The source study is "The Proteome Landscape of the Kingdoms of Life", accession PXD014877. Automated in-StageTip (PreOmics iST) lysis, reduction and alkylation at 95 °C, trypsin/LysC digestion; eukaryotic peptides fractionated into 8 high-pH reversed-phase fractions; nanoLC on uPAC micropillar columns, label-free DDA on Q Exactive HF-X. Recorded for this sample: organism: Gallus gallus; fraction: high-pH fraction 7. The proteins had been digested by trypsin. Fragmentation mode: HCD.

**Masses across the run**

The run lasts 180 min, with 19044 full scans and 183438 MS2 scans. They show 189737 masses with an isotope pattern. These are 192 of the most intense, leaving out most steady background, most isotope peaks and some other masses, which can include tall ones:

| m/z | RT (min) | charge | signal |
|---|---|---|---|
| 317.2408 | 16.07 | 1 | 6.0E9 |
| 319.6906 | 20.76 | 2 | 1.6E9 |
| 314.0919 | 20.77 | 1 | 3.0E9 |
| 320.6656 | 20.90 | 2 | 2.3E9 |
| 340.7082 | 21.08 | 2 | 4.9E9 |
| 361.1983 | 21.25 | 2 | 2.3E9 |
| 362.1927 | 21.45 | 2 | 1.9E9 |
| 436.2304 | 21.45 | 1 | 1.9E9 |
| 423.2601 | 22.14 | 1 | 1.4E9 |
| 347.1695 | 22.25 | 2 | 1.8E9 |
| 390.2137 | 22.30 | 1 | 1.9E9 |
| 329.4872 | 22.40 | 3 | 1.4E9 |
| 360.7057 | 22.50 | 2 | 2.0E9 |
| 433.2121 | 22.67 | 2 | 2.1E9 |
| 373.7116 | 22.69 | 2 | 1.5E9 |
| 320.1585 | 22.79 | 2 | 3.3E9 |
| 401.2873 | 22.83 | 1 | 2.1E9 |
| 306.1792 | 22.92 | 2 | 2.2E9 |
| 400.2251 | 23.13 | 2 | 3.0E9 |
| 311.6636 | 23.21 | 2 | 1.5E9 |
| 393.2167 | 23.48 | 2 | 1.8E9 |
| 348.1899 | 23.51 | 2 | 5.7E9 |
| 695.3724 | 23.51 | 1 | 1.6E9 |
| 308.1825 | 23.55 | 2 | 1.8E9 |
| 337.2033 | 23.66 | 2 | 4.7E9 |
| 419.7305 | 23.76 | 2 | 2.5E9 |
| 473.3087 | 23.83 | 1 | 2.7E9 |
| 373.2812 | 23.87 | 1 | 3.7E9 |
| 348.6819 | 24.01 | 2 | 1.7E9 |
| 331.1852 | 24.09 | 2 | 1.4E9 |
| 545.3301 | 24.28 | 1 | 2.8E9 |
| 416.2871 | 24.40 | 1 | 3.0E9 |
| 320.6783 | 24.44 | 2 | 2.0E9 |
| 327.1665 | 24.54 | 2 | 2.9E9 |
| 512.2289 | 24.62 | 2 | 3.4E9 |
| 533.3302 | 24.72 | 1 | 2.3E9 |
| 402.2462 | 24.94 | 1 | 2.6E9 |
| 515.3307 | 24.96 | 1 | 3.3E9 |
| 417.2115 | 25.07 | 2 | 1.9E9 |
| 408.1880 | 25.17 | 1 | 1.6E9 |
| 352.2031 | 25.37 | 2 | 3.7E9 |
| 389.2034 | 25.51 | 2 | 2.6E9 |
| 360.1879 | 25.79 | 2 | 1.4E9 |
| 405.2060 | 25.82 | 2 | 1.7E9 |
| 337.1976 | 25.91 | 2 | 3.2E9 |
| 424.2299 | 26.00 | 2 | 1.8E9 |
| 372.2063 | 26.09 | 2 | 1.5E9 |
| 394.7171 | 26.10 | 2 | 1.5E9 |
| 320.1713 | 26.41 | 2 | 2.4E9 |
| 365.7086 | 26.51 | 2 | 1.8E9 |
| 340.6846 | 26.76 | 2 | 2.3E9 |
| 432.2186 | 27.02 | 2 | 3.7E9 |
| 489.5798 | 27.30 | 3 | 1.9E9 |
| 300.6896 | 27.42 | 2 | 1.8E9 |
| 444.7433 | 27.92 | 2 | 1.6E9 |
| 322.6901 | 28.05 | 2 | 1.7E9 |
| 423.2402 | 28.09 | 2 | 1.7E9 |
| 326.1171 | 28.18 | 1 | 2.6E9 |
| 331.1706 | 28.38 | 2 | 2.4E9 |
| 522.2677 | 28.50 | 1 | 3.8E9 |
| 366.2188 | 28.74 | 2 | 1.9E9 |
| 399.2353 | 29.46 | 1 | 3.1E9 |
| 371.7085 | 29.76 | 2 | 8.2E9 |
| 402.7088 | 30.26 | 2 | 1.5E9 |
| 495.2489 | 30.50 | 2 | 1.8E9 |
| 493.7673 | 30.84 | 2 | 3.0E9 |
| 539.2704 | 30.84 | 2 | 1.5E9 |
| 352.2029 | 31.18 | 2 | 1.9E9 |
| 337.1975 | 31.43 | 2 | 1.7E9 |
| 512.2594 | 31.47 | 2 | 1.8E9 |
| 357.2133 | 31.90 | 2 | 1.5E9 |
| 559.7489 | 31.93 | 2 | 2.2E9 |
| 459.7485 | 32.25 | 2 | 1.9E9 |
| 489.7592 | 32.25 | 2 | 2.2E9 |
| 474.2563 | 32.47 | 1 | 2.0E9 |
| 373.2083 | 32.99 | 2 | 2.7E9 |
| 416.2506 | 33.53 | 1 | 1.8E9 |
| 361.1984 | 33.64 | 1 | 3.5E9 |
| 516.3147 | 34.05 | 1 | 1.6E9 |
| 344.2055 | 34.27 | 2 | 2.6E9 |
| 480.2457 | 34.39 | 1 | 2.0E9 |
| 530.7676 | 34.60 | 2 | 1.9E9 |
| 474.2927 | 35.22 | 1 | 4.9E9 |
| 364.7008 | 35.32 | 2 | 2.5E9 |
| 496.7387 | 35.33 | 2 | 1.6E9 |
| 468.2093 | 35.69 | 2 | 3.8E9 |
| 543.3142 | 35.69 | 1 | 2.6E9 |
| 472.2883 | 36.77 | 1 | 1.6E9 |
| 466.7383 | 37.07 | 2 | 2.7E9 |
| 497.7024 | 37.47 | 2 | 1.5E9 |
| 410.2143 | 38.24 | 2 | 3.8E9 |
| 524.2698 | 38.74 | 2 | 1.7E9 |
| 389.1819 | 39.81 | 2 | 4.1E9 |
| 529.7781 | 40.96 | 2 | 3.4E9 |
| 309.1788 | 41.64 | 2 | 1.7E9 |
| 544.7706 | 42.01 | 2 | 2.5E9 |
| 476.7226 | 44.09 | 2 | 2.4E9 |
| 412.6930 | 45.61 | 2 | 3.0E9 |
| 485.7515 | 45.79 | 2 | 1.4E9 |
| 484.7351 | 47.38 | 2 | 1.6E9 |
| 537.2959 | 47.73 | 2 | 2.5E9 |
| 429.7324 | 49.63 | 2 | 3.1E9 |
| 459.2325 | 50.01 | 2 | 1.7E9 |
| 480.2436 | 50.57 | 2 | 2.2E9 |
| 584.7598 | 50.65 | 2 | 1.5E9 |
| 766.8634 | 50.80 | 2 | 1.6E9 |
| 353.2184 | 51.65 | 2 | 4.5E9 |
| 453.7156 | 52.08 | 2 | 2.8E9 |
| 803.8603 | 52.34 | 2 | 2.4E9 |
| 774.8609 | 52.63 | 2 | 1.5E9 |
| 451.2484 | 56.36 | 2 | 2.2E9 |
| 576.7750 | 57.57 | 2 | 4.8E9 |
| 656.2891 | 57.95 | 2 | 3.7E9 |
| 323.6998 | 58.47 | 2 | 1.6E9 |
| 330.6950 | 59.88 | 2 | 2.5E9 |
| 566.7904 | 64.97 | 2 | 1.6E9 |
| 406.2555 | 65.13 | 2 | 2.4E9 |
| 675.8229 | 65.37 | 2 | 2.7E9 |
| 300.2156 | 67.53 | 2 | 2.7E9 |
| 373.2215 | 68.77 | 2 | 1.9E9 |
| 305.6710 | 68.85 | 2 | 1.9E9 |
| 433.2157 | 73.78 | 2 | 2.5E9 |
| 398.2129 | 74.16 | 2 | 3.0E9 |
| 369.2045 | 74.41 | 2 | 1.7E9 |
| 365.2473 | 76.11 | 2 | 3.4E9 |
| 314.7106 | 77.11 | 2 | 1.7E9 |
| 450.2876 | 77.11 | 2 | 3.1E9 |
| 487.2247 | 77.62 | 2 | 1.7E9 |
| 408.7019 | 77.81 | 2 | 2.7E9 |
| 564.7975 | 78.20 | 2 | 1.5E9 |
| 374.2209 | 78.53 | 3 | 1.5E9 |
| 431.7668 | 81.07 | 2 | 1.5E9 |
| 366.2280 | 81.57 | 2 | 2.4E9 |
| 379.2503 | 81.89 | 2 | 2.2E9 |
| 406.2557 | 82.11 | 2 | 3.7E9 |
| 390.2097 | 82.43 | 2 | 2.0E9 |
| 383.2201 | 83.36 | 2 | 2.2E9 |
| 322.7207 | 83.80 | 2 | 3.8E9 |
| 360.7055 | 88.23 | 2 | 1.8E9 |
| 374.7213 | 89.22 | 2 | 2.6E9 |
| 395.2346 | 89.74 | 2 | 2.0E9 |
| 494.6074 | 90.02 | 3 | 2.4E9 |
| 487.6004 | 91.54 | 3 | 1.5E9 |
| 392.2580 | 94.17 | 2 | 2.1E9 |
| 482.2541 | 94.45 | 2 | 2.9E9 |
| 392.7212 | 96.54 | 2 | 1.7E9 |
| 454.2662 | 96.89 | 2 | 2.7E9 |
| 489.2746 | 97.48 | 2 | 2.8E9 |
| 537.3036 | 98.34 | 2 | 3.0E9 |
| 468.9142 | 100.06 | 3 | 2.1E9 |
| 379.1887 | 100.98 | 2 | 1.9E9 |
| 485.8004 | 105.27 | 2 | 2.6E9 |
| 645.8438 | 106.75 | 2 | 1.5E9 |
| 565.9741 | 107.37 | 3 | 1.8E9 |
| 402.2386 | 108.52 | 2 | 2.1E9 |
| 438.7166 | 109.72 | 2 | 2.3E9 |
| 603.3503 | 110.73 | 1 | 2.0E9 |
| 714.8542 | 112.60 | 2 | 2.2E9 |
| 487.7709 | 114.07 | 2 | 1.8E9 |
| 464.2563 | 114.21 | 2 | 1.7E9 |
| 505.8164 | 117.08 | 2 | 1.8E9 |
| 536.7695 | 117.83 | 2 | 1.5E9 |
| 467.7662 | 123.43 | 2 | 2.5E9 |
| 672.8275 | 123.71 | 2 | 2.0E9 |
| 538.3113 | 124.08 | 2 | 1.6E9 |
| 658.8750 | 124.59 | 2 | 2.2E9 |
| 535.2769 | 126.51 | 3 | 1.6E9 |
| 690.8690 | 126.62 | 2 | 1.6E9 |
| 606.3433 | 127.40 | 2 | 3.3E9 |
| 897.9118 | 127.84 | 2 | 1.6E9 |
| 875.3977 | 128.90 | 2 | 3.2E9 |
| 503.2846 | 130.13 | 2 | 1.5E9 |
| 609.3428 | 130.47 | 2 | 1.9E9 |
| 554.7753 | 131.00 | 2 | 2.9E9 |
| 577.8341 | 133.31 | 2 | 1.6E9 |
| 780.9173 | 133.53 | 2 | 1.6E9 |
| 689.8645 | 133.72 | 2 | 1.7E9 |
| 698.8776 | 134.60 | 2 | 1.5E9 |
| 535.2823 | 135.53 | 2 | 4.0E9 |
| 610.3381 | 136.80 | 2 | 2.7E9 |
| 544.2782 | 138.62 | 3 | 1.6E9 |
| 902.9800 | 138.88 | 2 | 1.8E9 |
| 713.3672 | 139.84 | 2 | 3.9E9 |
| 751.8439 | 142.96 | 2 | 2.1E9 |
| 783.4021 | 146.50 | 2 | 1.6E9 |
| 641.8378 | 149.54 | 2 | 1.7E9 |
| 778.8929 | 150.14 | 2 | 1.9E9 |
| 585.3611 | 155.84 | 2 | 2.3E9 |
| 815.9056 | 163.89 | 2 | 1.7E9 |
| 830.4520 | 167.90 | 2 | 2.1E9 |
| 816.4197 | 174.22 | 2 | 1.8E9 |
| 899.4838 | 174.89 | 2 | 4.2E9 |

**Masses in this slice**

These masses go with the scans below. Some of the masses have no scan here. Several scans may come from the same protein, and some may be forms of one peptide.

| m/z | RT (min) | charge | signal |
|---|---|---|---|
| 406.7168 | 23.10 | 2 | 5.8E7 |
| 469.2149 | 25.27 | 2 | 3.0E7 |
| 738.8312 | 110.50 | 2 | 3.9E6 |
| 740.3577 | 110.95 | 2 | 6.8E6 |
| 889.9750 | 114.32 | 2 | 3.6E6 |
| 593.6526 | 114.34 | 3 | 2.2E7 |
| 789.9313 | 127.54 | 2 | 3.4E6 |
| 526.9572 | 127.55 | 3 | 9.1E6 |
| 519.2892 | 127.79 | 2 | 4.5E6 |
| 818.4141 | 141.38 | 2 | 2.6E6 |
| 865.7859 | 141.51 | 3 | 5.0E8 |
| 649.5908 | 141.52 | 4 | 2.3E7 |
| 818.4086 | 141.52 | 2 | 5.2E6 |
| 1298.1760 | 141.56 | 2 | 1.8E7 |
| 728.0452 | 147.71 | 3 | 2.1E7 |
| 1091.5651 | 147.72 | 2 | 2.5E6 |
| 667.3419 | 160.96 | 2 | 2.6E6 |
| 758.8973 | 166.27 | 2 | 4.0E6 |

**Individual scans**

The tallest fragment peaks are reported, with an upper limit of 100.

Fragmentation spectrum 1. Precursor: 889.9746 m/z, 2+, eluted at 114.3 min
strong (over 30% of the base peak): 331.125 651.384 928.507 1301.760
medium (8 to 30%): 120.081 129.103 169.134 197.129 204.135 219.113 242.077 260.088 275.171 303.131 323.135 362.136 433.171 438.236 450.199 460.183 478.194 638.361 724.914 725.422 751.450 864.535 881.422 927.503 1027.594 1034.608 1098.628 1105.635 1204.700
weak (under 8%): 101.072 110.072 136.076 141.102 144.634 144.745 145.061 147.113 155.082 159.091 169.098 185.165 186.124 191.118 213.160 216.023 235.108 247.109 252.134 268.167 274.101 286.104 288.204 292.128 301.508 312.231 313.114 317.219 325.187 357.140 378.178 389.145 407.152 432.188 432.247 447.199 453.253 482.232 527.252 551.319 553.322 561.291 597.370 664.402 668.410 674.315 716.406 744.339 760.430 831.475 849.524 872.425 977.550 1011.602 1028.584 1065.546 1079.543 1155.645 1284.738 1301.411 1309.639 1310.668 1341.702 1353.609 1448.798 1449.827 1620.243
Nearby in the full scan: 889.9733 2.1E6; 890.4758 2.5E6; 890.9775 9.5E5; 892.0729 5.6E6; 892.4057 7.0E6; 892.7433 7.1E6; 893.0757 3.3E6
Leading candidate: GSDAFPVAGQK[+57.0215]LIYAGK
Estimated confidence: high
Protein: UV excision repair protein RAD23 (RAD23A, A0A8V0XK64)
Fragment assignments: Imm-Q at 101.07; Imm-F at 120.08; y_1-H2O at 129.10; Imm-Y at 136.08; b_2 at 145.06; y_1 at 147.11; int(PV-CO) at 169.13; y_2-H2O at 186.12; int(AF-CO) at 191.12; int(PV) at 197.13; y_2 at 204.14; int(AF) at 219.11; int(YA) at 235.11; b_3-H2O at 242.08; b_3 at 260.09; int(PVA) at 268.17; int(SDA) at 274.10; y_3 at 275.17; int(YAG) at 292.13; a_4 at 303.13; b_4-H2O at 313.11; int(PVAG) at 325.19; b_4 at 331.13; y_4 at 438.24; a_5 at 450.20; b_5-H2O at 460.18; b_5 at 478.19; y_5 at 551.32; y_10 2+ at 553.32; int(PVAGQK[+57.0215]) at 638.36; y_12 2+ at 651.38; y_6 at 664.40; b_7 at 674.32; y_13-NH3 2+ at 716.41; y_13 2+ at 724.91; y_13 2+ 13C at 725.42; y_14 2+ at 760.43; y_7 at 849.52; y_9 at 1034.61; y_10 at 1105.64; y_11 at 1204.70; y_12-NH3 at 1284.74; y_12 at 1301.76

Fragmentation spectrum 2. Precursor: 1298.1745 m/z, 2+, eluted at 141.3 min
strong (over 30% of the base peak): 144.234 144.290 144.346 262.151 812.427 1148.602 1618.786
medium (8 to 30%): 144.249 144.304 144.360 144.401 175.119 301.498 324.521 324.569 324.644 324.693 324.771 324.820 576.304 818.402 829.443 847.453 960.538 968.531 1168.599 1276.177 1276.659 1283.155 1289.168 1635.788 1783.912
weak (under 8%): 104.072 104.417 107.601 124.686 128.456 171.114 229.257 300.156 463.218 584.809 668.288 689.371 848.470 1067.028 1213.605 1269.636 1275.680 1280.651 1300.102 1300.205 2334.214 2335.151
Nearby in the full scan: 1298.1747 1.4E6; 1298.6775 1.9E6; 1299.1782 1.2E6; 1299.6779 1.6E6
Leading candidate: AVEYLLTGIPGSPEAERPPVQESR
Estimated confidence: high
Protein: UV excision repair protein RAD23 (RAD23A, A0A8V0XK64)
Fragment assignments: b_2 at 171.11; y_1 at 175.12; y_2 at 262.15; b_3 at 300.16; b_4 at 463.22; b_5 at 576.30; y_7 at 812.43; y_15 2+ at 818.40; b_8-H2O at 829.44; b_8 at 847.45; b_9 at 960.54; y_8 at 968.53; y_21 2+ at 1148.60; y_10 at 1168.60; prec-H2O 2+ at 1289.17; y_15-NH3 at 1618.79; y_15 at 1635.79; b_17 at 1783.91; b_22 at 2334.21

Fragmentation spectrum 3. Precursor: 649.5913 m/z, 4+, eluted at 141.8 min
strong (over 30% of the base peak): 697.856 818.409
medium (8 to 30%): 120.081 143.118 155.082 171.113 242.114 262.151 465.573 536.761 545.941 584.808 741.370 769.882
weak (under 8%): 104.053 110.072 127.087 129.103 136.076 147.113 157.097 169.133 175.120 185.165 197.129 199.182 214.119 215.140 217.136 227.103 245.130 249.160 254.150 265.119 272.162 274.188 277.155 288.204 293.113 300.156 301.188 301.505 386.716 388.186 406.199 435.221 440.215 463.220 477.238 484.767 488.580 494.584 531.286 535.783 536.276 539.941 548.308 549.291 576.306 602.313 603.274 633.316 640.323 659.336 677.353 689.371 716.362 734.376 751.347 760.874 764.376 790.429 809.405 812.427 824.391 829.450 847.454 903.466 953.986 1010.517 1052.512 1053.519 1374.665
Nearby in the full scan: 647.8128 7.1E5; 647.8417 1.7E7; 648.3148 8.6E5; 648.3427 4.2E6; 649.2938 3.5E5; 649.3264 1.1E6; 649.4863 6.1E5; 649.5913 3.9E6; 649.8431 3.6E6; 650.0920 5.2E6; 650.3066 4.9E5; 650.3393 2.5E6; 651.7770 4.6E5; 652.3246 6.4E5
Same neutral mass as scan 2, in a different charge state and at about the same time. Shared peaks include scan 2's b_3, b_4, b_5, b_8, y_1, y_2, y_7 and y_15 2+.
Leading candidate: AVEYLLTGIPGSPEAERPPVQESR
Estimated confidence: very high
Protein: UV excision repair protein RAD23 (RAD23A, A0A8V0XK64)
Fragment assignments: int(PG-CO) at 127.09; Imm-Y at 136.08; a_2 at 143.12; int(PG) at 155.08; int(PV-CO) at 169.13; b_2 at 171.11; y_1 at 175.12; int(PV) at 197.13; int(LT) at 215.14; int(PE) at 227.10; int(PGS) at 242.11; int(YL-CO) at 249.16; y_2 at 262.15; int(EY-CO) at 265.12; a_3 at 272.16; int(YL) at 277.16; int(EY) at 293.11; b_3 at 300.16; int(EYL-H2O) at 388.19; int(EYL) at 406.20; a_4 at 435.22; b_4 at 463.22; y_12 3+ at 465.57; y_8 2+ at 484.77; y_13 3+ at 494.58; y_15 3+ at 545.94; a_5 at 548.31; y_9 2+ at 549.29; b_5 at 576.31; y_10 2+ at 584.81; y_11-H2O 2+ at 640.32; y_12 2+ at 697.86; y_13 2+ at 741.37; y_14-H2O 2+ at 760.87; y_14 2+ at 769.88; b_7 at 790.43; y_15-H2O 2+ at 809.41; y_7 at 812.43; y_15 2+ at 818.41; b_8-H2O at 829.45; b_8 at 847.45; y_17 2+ at 903.47; y_18 2+ at 953.99

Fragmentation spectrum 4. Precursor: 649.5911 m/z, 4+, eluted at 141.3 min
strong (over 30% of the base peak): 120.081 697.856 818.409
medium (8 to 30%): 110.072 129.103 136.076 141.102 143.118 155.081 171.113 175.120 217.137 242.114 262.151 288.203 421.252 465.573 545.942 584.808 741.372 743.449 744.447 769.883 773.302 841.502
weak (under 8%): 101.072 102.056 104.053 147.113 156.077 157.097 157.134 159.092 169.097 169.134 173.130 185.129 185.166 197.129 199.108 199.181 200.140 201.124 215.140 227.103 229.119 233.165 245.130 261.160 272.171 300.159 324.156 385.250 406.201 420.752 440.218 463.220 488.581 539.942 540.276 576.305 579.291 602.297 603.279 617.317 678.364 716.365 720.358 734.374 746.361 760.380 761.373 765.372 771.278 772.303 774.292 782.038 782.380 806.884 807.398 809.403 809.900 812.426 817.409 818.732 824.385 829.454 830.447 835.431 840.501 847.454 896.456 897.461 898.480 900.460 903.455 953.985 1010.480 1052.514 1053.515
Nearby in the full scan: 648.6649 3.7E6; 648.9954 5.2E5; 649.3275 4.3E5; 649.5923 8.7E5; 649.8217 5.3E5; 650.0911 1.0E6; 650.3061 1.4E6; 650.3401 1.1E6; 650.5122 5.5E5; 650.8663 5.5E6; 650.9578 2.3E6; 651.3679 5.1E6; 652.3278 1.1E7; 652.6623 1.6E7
Same precursor as scan 3. Shared peaks include that scan's y_12 2+, y_12 3+, y_13 2+, y_14 2+, y_15 2+, y_15 3+, y_17 2+ and y_18 2+.
Leading candidate: AVEYLLTGIPGSPEAERPPVQESR
Estimated confidence: very high
Protein: UV excision repair protein RAD23 (RAD23A, A0A8V0XK64)
Fragment assignments: Imm-Q at 101.07; Imm-E at 102.06; Imm-Y at 136.08; a_2 at 143.12; int(PG) at 155.08; int(PV-CO) at 169.13; b_2 at 171.11; y_1 at 175.12; int(PV) at 197.13; int(PE-CO) at 199.11; int(VE-CO) at 201.12; int(LT) at 215.14; int(PE) at 227.10; int(VE) at 229.12; int(PGS) at 242.11; y_2 at 262.15; b_3 at 300.16; int(EYL) at 406.20; b_4 at 463.22; y_12 3+ at 465.57; y_15 3+ at 545.94; b_5 at 576.31; y_10 2+ at 584.81; y_12 2+ at 697.86; y_13 2+ at 741.37; y_14-NH3 2+ at 761.37; y_14 2+ at 769.88; y_15-H2O 2+ at 809.40; y_15-NH3 2+ at 809.90; y_7 at 812.43; y_15 2+ at 818.41; b_8-H2O at 829.45; b_8 at 847.45; y_17 2+ at 903.46; y_18 2+ at 953.99

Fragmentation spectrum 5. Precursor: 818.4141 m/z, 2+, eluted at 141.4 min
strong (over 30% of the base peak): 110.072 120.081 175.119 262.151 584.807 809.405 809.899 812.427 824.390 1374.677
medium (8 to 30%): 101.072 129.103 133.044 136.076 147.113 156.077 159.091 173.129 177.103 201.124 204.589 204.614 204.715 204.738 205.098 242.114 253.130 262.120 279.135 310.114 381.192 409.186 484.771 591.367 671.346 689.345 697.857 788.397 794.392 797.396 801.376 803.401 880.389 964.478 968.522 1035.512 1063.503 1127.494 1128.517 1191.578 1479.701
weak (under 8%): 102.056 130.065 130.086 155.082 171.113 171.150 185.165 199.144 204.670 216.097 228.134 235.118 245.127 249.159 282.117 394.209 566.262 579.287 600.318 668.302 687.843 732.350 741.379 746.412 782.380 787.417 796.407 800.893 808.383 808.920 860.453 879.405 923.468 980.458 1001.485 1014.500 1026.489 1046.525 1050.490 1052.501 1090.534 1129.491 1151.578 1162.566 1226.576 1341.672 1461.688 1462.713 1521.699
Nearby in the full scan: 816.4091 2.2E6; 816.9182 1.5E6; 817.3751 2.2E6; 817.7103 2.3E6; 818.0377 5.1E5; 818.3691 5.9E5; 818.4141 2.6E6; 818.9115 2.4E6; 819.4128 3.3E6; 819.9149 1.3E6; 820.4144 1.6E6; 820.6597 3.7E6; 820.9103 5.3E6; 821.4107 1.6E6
Against scan 2, this peptide measures about 959.52 Da lighter. The peaks in common include scan 2's y_1, y_2, y_7 and y_8. Moved by the same mass: that scan's b_17 to 824.39 (b_8 here), b_22 to 1374.68 (b_13 here).
Leading candidate: PGSPEAERPPVQESR
Estimated confidence: high
Protein: UV excision repair protein RAD23 (RAD23A, A0A8V0XK64)
Fragment assignments: Imm-Q at 101.07; Imm-E at 102.06; b_2 at 155.08; y_1 at 175.12; int(VQ) at 228.13; b_3 at 242.11; y_2-NH3 at 245.13; y_2 at 262.15; y_8 2+ at 484.77; y_10 2+ at 584.81; b_13 2+ at 687.84; y_12-NH3 2+ at 689.35; y_12 2+ at 697.86; y_13 2+ at 741.38; prec-H2O 2+ at 809.41; prec-NH3 2+ at 809.90; y_7 at 812.43; b_8 at 824.39; y_8 at 968.52; y_10-NH3 at 1151.58; b_13 at 1374.68; b_14 at 1461.69

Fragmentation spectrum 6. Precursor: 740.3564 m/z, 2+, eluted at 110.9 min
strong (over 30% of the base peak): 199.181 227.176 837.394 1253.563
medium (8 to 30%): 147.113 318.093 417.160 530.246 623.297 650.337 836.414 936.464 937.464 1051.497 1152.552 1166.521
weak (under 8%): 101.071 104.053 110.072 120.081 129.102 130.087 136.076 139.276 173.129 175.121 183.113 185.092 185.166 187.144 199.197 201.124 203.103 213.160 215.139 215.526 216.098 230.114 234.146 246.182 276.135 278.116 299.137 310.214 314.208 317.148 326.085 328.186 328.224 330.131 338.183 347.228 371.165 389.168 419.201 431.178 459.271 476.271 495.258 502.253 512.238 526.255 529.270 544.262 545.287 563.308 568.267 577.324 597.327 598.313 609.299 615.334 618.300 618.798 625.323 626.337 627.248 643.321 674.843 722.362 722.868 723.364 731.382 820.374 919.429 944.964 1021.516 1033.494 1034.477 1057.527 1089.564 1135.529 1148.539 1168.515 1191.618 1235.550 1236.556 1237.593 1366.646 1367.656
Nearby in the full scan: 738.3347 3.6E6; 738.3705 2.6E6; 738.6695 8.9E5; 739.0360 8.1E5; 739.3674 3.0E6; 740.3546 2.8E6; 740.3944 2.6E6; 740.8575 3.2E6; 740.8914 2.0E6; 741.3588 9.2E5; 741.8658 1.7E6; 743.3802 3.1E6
Leading candidate: ILSDDVPIC[+57.0215]EYR
Estimated confidence: high
Protein: UV excision repair protein RAD23 (RAD23A, A0A8V0XK64)
Fragment assignments: Imm-Y at 136.08; int(LS-CO) at 173.13; y_1 at 175.12; int(LS-H2O) at 183.11; a_2 at 199.18; int(LS) at 201.12; b_2 at 227.18; int(VPI) at 310.21; b_3 at 314.21; int(SDD) at 318.09; int(DDV) at 330.13; y_2 at 338.18; int(SDDV) at 417.16; y_6 2+ at 419.20; int(LSDD) at 431.18; y_8 2+ at 526.26; b_5 at 544.26; b_6-H2O at 625.32; y_4 at 627.25; y_6-NH3 at 820.37; y_6 at 837.39; y_7-NH3 at 919.43; y_7 at 936.46; y_8-H2O at 1033.49; y_8-NH3 at 1034.48; y_8 at 1051.50; y_9 at 1166.52; y_10-H2O at 1235.55; y_10-H2O 13C at 1236.56; y_10 at 1253.56; y_11 at 1366.65; y_11 13C at 1367.66
Another precursor seems to contribute: IITTNTWSSELSK/2 at m/z 740.39, with y_1 at 147.11; y_2 at 234.15; b_3 at 328.22; y_3 at 347.23; y_4 at 476.27; y_5 at 563.31; y_6 at 650.34; y_7 at 836.41; y_8 at 937.46; y_10 at 1152.55

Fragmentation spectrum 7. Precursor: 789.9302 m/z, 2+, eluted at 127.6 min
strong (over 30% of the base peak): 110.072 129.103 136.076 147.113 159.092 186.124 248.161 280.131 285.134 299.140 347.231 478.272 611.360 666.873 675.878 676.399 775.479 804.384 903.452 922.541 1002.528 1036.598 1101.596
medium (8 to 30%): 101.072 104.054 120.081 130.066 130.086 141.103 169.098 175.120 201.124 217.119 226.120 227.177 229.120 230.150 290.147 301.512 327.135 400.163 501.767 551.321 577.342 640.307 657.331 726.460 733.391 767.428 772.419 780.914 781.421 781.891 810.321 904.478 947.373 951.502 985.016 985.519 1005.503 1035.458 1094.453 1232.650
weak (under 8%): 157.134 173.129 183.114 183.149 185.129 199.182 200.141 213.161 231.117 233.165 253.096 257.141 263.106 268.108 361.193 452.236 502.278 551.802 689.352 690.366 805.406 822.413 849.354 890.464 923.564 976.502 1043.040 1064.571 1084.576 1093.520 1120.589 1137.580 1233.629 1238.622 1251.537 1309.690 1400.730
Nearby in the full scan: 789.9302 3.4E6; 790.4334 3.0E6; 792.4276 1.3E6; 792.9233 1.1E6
Leading candidate: no confident match

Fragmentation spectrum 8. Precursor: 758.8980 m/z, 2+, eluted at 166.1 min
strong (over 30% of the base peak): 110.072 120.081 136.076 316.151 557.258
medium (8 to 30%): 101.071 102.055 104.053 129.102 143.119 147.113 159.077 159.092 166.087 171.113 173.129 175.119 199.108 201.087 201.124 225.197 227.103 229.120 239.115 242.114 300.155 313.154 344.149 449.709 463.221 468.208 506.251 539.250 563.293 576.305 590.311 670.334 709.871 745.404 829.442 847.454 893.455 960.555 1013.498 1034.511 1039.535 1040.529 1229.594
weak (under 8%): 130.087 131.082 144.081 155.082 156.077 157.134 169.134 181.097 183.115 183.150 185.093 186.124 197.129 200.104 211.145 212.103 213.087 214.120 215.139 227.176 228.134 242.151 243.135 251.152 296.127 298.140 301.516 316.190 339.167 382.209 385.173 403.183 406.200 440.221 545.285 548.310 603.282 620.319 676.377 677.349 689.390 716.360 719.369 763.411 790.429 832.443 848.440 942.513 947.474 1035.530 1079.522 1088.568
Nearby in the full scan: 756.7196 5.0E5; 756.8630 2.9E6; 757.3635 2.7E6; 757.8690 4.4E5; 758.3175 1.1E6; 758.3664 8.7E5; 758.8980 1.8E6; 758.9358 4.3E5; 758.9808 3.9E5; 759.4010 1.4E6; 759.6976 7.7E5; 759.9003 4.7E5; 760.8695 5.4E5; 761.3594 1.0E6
Compared with scan 2, the neutral mass is about 1078.55 Da lighter. The peaks in common include that scan's b_2, b_3, b_4, b_5, b_8 and b_9.
Leading candidate: AVEYLLTGIPGSPEA
Estimated confidence: very high
Protein: UV excision repair protein RAD23 (RAD23A, A0A8V0XK64)
Fragment assignments: Imm-E at 102.06; Imm-Y at 136.08; a_2 at 143.12; b_2 at 171.11; y_2-H2O at 201.09; int(PGS) at 242.11; y_3-H2O at 298.14; b_3 at 300.16; y_3 at 316.15; int(PGSP) at 339.17; y_4-H2O at 385.17; y_4 at 403.18; int(EYL) at 406.20; b_4 at 463.22; int(PGSPE) at 468.21; y_6-H2O at 539.25; a_5 at 548.31; y_6 at 557.26; b_5 at 576.31; y_7 at 670.33; b_6 at 689.39; b_7 at 790.43; b_8-H2O at 829.44; b_8 at 847.45; b_9 at 960.56

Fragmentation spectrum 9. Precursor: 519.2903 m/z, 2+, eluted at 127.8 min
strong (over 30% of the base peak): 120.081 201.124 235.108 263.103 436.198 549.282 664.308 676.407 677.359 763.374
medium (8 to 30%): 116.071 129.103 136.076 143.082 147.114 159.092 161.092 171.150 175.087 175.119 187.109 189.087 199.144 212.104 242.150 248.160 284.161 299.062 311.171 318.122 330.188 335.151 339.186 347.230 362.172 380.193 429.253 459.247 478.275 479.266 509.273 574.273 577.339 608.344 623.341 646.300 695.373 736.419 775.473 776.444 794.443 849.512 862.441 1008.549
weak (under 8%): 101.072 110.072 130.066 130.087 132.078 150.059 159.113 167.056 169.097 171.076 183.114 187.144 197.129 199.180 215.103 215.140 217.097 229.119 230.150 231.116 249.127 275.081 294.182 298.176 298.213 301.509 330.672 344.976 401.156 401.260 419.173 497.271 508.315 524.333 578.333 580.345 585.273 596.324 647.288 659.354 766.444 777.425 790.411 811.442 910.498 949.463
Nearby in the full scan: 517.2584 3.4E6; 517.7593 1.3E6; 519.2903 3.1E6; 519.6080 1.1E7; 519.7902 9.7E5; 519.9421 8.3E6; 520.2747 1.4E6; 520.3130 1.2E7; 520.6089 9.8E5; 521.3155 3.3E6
Leading candidate: N[+0.9840]FVVVMVTK
Estimated confidence: very high
Protein: UV excision repair protein RAD23 (RAD23A, A0A8V0XK64) (or a close relative)
Fragment assignments: Imm-F at 120.08; y_1-H2O at 129.10; y_1-NH3 at 130.09; y_1 at 147.11; y_2-H2O at 230.15; a_2 at 235.11; y_2 at 248.16; b_2 at 263.10; int(VVV) at 298.21; int(VVM) at 330.19; y_3 at 347.23; b_3 at 362.17; int(VVVM) at 429.25; y_4 at 478.28; y_5 at 577.34; y_6 at 676.41; y_7 at 775.47; b_7 at 790.41

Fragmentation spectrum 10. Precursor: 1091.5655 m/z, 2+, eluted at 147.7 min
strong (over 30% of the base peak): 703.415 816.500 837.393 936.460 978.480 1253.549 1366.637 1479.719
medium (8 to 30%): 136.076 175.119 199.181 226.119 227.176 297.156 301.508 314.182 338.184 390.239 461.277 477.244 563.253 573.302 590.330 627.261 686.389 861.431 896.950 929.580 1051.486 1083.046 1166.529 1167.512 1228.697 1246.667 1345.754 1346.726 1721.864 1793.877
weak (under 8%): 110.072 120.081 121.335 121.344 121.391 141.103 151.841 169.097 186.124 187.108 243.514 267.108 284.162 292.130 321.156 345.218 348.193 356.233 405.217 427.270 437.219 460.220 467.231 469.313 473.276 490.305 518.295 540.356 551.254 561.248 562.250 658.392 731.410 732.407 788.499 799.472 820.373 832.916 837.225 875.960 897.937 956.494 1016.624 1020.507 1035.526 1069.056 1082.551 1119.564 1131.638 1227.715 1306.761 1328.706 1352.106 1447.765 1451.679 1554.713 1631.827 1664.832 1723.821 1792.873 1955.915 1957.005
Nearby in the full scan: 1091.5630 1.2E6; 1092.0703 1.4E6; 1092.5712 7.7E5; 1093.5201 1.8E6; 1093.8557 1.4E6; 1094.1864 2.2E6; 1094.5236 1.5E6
Compared with scan 6, the neutral mass is about 702.42 Da heavier. Shared peaks include that scan's y_2, y_4, y_6, y_7, y_8, y_9, y_10 and y_11. Moved by the same mass: scan 6's b_3 to 1016.62 (b_9 here), b_5 to 1246.67 (b_11 here).
Leading candidate: LIYAGK[+57.0215]ILSDDVPIC[+57.0215]EYR
Estimated confidence: high
Protein: UV excision repair protein RAD23 (RAD23A, A0A8V0XK64)
Fragment assignments: Imm-Y at 136.08; y_1 at 175.12; a_2 at 199.18; b_2 at 227.18; int(YAG) at 292.13; int(AGK[+57.0215]) at 314.18; y_2-NH3 at 321.16; y_2 at 338.18; int(IYA) at 348.19; int(GK[+57.0215]I) at 356.23; b_3 at 390.24; int(IYAG) at 405.22; int(AGK[+57.0215]I) at 427.27; b_4 at 461.28; y_3 at 467.23; int(GK[+57.0215]IL) at 469.31; int(YAGK[+57.0215]) at 477.24; a_5 at 490.31; b_5 at 518.30; y_4 at 627.26; b_6-NH3 at 686.39; b_6 at 703.42; a_7 at 788.50; b_7-NH3 at 799.47; b_7 at 816.50; y_6-NH3 at 820.37; y_13 2+ at 832.92; y_6 at 837.39; y_14 2+ at 861.43; y_15 2+ at 896.95; b_8 at 929.58; y_7 at 936.46; y_16 2+ at 978.48; b_9 at 1016.62; y_8 at 1051.49; prec-H2O 2+ at 1082.55; prec-NH3 2+ at 1083.05; b_10 at 1131.64; y_9 at 1166.53; b_11 at 1246.67; y_10 at 1253.55; b_12-NH3 at 1328.71; b_12 at 1345.75; y_11 at 1366.64; y_12 at 1479.72; y_13 at 1664.83; y_14 at 1721.86; y_15 at 1792.87

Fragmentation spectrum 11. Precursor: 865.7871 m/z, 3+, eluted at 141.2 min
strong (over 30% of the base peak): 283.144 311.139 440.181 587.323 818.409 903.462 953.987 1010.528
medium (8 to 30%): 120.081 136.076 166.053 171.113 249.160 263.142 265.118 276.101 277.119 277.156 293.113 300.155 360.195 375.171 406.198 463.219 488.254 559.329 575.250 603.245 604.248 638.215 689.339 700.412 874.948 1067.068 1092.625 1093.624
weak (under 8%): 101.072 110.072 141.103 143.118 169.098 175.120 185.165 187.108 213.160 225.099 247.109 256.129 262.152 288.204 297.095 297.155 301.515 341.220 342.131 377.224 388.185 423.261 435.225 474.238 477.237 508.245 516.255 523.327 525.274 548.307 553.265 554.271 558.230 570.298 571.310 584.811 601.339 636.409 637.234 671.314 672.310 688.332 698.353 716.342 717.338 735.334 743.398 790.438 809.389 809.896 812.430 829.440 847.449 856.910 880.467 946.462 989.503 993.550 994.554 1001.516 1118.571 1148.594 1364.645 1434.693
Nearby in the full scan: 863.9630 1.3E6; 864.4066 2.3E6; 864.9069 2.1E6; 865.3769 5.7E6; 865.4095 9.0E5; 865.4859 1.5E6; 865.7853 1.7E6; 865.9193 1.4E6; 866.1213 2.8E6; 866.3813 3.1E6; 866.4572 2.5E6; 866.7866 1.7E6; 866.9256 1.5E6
The same neutral mass as scan 3, in a different charge state. Recurring here: that scan's b_8, y_1, y_2, y_7, y_10 2+, y_15 2+, y_17 2+ and y_18 2+.
Leading candidate: AVEYLLTGIPGSPEAERPPVQESR
Estimated confidence: very high
Protein: UV excision repair protein RAD23 (RAD23A, A0A8V0XK64)
Fragment assignments: Imm-Q at 101.07; Imm-Y at 136.08; a_2 at 143.12; b_2 at 171.11; y_1 at 175.12; y_2 at 262.15; b_3 at 300.16; int(EYL-H2O) at 388.19; int(EYL) at 406.20; a_4 at 435.23; b_4 at 463.22; y_10 2+ at 584.81; y_12-NH3 2+ at 689.34; y_6-NH3 at 698.35; b_7 at 790.44; y_15-NH3 2+ at 809.90; y_7 at 812.43; y_15 2+ at 818.41; b_8-H2O at 829.44; b_8 at 847.45; y_16 2+ at 874.95; y_17 2+ at 903.46; y_18 2+ at 953.99; y_19-H2O 2+ at 1001.52; y_19 2+ at 1010.53; y_20 2+ at 1067.07; y_21 2+ at 1148.59

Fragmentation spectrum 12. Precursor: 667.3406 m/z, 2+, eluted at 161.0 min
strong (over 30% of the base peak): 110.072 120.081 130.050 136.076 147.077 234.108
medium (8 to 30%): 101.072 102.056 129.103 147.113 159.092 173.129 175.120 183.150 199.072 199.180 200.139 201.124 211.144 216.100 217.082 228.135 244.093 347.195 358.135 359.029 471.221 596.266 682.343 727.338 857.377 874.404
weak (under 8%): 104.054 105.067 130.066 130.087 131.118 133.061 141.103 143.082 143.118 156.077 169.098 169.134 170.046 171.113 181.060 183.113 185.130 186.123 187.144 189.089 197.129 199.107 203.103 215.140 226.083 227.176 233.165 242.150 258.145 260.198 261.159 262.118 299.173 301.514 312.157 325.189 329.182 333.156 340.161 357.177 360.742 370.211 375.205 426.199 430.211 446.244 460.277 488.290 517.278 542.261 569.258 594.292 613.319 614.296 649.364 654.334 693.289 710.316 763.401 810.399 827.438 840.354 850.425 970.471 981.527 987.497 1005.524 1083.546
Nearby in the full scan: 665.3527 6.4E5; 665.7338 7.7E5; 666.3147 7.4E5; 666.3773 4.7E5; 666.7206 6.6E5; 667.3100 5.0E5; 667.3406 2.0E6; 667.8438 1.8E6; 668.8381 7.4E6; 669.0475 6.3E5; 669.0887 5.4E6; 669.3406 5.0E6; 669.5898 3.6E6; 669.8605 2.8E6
Leading candidate: NENLAANFLLSQ
Estimated confidence: very high
Protein: UV excision repair protein RAD23 (RAD23A, A0A8V0XK64)
Fragment assignments: Imm-Q at 101.07; Imm-E at 102.06; Imm-F at 120.08; y_1-NH3 at 130.05; int(AA) at 143.08; y_1 at 147.08; int(LS-CO) at 173.13; int(LS-H2O) at 183.11; int(LA) at 185.13; int(LL-CO) at 199.18; int(NL-CO) at 200.14; int(LS) at 201.12; a_2 at 216.10; y_2-NH3 at 217.08; b_2-H2O at 226.08; int(LL) at 227.18; int(NL) at 228.14; int(FL-CO) at 233.17; y_2 at 234.11; b_2 at 244.09; int(FL) at 261.16; int(NF) at 262.12; int(NLA) at 299.17; y_3-H2O at 329.18; int(ANF) at 333.16; y_3 at 347.20; int(ENL) at 357.18; b_3 at 358.14; int(NLAA) at 370.21; int(NFL) at 375.21; int(ANFL) at 446.24; y_4 at 460.28; b_4 at 471.22; int(NFLL) at 488.29; b_5 at 542.26; b_6-NH3 at 596.27; b_7-NH3 at 710.32; b_7 at 727.34; b_8-NH3 at 857.38; b_8 at 874.40; b_9-NH3 at 970.47; b_9 at 987.50; b_10-NH3 at 1083.55

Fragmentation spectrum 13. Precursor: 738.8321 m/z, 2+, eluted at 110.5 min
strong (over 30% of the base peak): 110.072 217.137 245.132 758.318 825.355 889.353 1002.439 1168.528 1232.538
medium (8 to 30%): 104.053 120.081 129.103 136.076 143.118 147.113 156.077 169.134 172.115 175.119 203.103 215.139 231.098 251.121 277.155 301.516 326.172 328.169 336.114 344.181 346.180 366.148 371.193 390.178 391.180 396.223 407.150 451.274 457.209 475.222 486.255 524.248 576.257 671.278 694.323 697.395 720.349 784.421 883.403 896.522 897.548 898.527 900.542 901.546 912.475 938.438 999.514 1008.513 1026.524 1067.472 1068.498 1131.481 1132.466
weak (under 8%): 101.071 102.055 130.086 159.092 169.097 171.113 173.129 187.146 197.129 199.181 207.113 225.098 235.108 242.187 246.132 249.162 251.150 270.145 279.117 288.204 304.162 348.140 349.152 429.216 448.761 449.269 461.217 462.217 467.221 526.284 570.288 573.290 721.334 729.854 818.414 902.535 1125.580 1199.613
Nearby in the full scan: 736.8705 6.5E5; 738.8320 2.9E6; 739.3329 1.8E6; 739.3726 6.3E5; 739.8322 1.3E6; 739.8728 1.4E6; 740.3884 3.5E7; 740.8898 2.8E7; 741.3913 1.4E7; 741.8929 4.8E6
Leading candidate: MLTEIMSM[+15.9949]GYER
Estimated confidence: very high
Protein: UV excision repair protein RAD23 (RAD23A, A0A8V0XK64)
Fragment assignments: Imm-E at 102.06; Imm-M at 104.05; Imm-Y at 136.08; y_1 at 175.12; a_2 at 217.14; b_2 at 245.13; y_2 at 304.16; int(LTE-H2O) at 326.17; b_3-H2O at 328.17; int(LTE) at 344.18; b_3 at 346.18; b_4-H2O at 457.21; y_3 at 467.22; b_4 at 475.22; y_4 at 524.25; y_5 at 671.28; y_6 at 758.32; y_7-CH4SO at 825.36; y_7 at 889.35; y_8-CH4SO at 938.44; y_8 at 1002.44; y_9 at 1131.48; y_10-CH4SO at 1168.53; y_10 at 1232.54

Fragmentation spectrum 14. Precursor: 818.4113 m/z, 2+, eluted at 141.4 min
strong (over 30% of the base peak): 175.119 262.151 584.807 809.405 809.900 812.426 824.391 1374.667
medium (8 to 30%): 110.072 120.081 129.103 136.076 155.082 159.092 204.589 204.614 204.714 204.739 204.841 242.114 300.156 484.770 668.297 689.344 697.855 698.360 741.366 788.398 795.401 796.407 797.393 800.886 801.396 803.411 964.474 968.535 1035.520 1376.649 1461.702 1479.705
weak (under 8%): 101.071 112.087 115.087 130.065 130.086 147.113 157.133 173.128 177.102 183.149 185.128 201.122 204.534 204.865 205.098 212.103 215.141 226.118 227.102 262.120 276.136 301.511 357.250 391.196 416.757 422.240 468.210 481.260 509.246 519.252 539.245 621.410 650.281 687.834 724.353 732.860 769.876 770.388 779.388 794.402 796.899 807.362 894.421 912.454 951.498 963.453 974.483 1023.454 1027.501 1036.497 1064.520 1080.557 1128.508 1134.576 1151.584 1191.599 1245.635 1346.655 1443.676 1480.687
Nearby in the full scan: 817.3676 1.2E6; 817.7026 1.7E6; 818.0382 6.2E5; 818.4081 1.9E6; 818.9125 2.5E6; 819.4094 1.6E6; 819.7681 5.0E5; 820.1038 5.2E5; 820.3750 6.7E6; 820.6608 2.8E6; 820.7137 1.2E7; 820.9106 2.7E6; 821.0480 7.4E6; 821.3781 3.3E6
Same precursor as scan 5 and at about the same time. Recurring here: scan 5's y_1, y_2, y_7, y_8, y_8 2+, y_10 2+, y_12 2+ and y_13 2+.
Leading candidate: PGSPEAERPPVQESR
Estimated confidence: very high
Protein: UV excision repair protein RAD23 (RAD23A, A0A8V0XK64)
Fragment assignments: Imm-Q at 101.07; Imm-R-NH3 at 112.09; b_2 at 155.08; y_1 at 175.12; int(PE) at 227.10; b_3 at 242.11; y_2 at 262.15; y_3 at 391.20; int(PPVQ) at 422.24; b_5 at 468.21; y_8 2+ at 484.77; y_4 at 519.25; b_6 at 539.25; y_10 2+ at 584.81; b_7-H2O at 650.28; b_7 at 668.30; b_13 2+ at 687.83; y_12-NH3 2+ at 689.34; y_12 2+ at 697.86; y_12 2+ 13C at 698.36; y_13-NH3 2+ at 732.86; y_13 2+ at 741.37; y_14 2+ at 769.88; y_7-NH3 at 795.40; y_7-NH3 13C at 796.41; b_8-NH3 at 807.36; prec-H2O 2+ at 809.41; prec-NH3 2+ at 809.90; y_7 at 812.43; b_8 at 824.39; y_8-NH3 at 951.50; y_8 at 968.54; y_10-NH3 at 1151.58; b_12 at 1245.64; b_13 at 1374.67; b_14-H2O at 1443.68; b_14 at 1461.70

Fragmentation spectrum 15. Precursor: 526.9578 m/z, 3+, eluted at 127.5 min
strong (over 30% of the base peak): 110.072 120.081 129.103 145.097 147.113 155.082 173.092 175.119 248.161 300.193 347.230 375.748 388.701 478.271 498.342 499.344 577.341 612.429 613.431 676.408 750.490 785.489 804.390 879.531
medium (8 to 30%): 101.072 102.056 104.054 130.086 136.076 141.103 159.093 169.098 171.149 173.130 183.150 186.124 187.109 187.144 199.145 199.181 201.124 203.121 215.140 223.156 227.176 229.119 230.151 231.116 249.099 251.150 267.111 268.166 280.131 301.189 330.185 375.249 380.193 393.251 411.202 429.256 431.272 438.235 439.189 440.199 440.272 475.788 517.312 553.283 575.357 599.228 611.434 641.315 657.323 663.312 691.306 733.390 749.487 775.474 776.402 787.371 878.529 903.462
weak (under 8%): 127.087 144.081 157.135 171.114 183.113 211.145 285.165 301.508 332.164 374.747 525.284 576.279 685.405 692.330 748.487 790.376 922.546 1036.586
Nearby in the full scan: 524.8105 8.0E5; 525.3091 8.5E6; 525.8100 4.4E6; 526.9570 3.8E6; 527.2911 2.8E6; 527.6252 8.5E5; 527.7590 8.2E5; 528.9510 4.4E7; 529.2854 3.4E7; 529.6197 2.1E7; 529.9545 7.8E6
Compared with scan 9, the neutral mass is about 541.29 Da heavier. The peaks in common include scan 9's y_1, y_2, y_3, y_4, y_5, y_6 and y_7. Shifted by that mass: that scan's b_2 to 804.39 (b_6 here), b_3 to 903.46 (b_7 here).
Leading candidate: IDEK[+57.0215]NFVVVMVTK
Estimated confidence: moderate
Close rivals: IDE[+57.0215]KNFVVVMVTK (very low)
Too few site-determining ions to place the modification firmly.
Protein: UV excision repair protein RAD23 (RAD23A, A0A8V0XK64) (or a close relative), if the peptide is right
Fragment assignments for the leading candidate: Imm-E at 102.06; Imm-M at 104.05; Imm-F at 120.08; y_1-H2O at 129.10; y_1-NH3 at 130.09; y_1 at 147.11; a_2 at 201.12; b_2 at 229.12; y_2-H2O at 230.15; y_2 at 248.16; int(VVM) at 330.19; int(MVT) at 332.16; y_3 at 347.23; int(VVVM) at 429.26; y_4 at 478.27; int(EK[+57.0215]NF) at 576.28; y_5 at 577.34; b_5 at 657.32; y_6 at 676.41; y_12 2+ at 733.39; y_7 at 775.47; b_6-NH3 at 787.37; b_6 at 804.39; b_7 at 903.46; y_8 at 922.55; y_9 at 1036.59

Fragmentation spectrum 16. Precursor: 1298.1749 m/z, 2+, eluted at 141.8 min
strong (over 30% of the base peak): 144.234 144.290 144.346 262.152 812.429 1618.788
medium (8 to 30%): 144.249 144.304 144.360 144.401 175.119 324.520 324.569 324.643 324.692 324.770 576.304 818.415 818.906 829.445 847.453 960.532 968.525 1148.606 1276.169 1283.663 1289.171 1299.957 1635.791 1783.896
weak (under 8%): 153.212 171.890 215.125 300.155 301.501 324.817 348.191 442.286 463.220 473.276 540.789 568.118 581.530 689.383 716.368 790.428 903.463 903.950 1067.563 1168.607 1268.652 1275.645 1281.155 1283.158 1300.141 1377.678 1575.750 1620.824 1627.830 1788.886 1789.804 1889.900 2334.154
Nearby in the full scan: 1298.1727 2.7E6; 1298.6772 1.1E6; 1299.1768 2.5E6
Same neutral mass as scan 4, in a different charge state. Recurring here: scan 4's b_4, b_5, b_8, y_1, y_2, y_7, y_15 2+ and y_17 2+.
Leading candidate: AVEYLLTGIPGSPEAERPPVQESR
Estimated confidence: very high
Protein: UV excision repair protein RAD23 (RAD23A, A0A8V0XK64)
Fragment assignments: y_1 at 175.12; y_2 at 262.15; b_3 at 300.16; b_4 at 463.22; b_5 at 576.30; b_6 at 689.38; b_7 at 790.43; y_7 at 812.43; y_15 2+ at 818.42; b_8-H2O at 829.45; b_8 at 847.45; y_17 2+ at 903.46; b_9 at 960.53; y_8 at 968.53; y_21 2+ at 1148.61; y_10 at 1168.61; prec-H2O 2+ at 1289.17; y_12-NH3 at 1377.68; y_15-NH3 at 1618.79; b_16 at 1627.83; y_15 at 1635.79; b_17 at 1783.90; y_17-NH3 at 1788.89; y_18-NH3 at 1889.90; b_22 at 2334.15

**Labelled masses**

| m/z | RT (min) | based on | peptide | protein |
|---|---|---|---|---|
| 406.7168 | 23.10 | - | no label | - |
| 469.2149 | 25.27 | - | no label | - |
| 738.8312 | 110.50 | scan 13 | MLTEIMSM[+15.9949]GYER | RAD23A |
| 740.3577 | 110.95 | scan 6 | ILSDDVPIC[+57.0215]EYR | RAD23A |
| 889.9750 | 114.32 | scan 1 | GSDAFPVAGQK[+57.0215]LIYAGK | RAD23A |
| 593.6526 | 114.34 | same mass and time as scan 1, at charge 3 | GSDAFPVAGQK[+57.0215]LIYAGK | RAD23A |
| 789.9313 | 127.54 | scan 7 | no label | - |
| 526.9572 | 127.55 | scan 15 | IDEK[+57.0215]NFVVVMVTK (uncertain) | RAD23A (or a close relative), if the peptide is right |
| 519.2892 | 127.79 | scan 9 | N[+0.9840]FVVVMVTK | RAD23A (or a close relative) |
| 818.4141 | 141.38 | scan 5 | PGSPEAERPPVQESR | RAD23A |
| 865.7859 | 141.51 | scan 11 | AVEYLLTGIPGSPEAERPPVQESR | RAD23A |
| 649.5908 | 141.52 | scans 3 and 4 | AVEYLLTGIPGSPEAERPPVQESR | RAD23A |
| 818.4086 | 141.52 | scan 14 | PGSPEAERPPVQESR | RAD23A |
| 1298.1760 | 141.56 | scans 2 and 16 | AVEYLLTGIPGSPEAERPPVQESR | RAD23A |
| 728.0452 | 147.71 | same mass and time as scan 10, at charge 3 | LIYAGK[+57.0215]ILSDDVPIC[+57.0215]EYR | RAD23A |
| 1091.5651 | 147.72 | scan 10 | LIYAGK[+57.0215]ILSDDVPIC[+57.0215]EYR | RAD23A |
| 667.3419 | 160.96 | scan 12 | NENLAANFLLSQ | RAD23A |
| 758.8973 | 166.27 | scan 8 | AVEYLLTGIPGSPEA | RAD23A |

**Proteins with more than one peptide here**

- Scans 1, 2, 3, 4, 5, 6, 8, 9, 10, 11, 12, 13, 14 and 16: 9 peptides of UV excision repair protein RAD23 (RAD23A, A0A8V0XK64). These scans cover residues 37-65, 70-78, 167-178, 195-218 and 343-354 of its 359 residues. 1 of the peptides could also come from a close relative. Scan 15 may belong here too.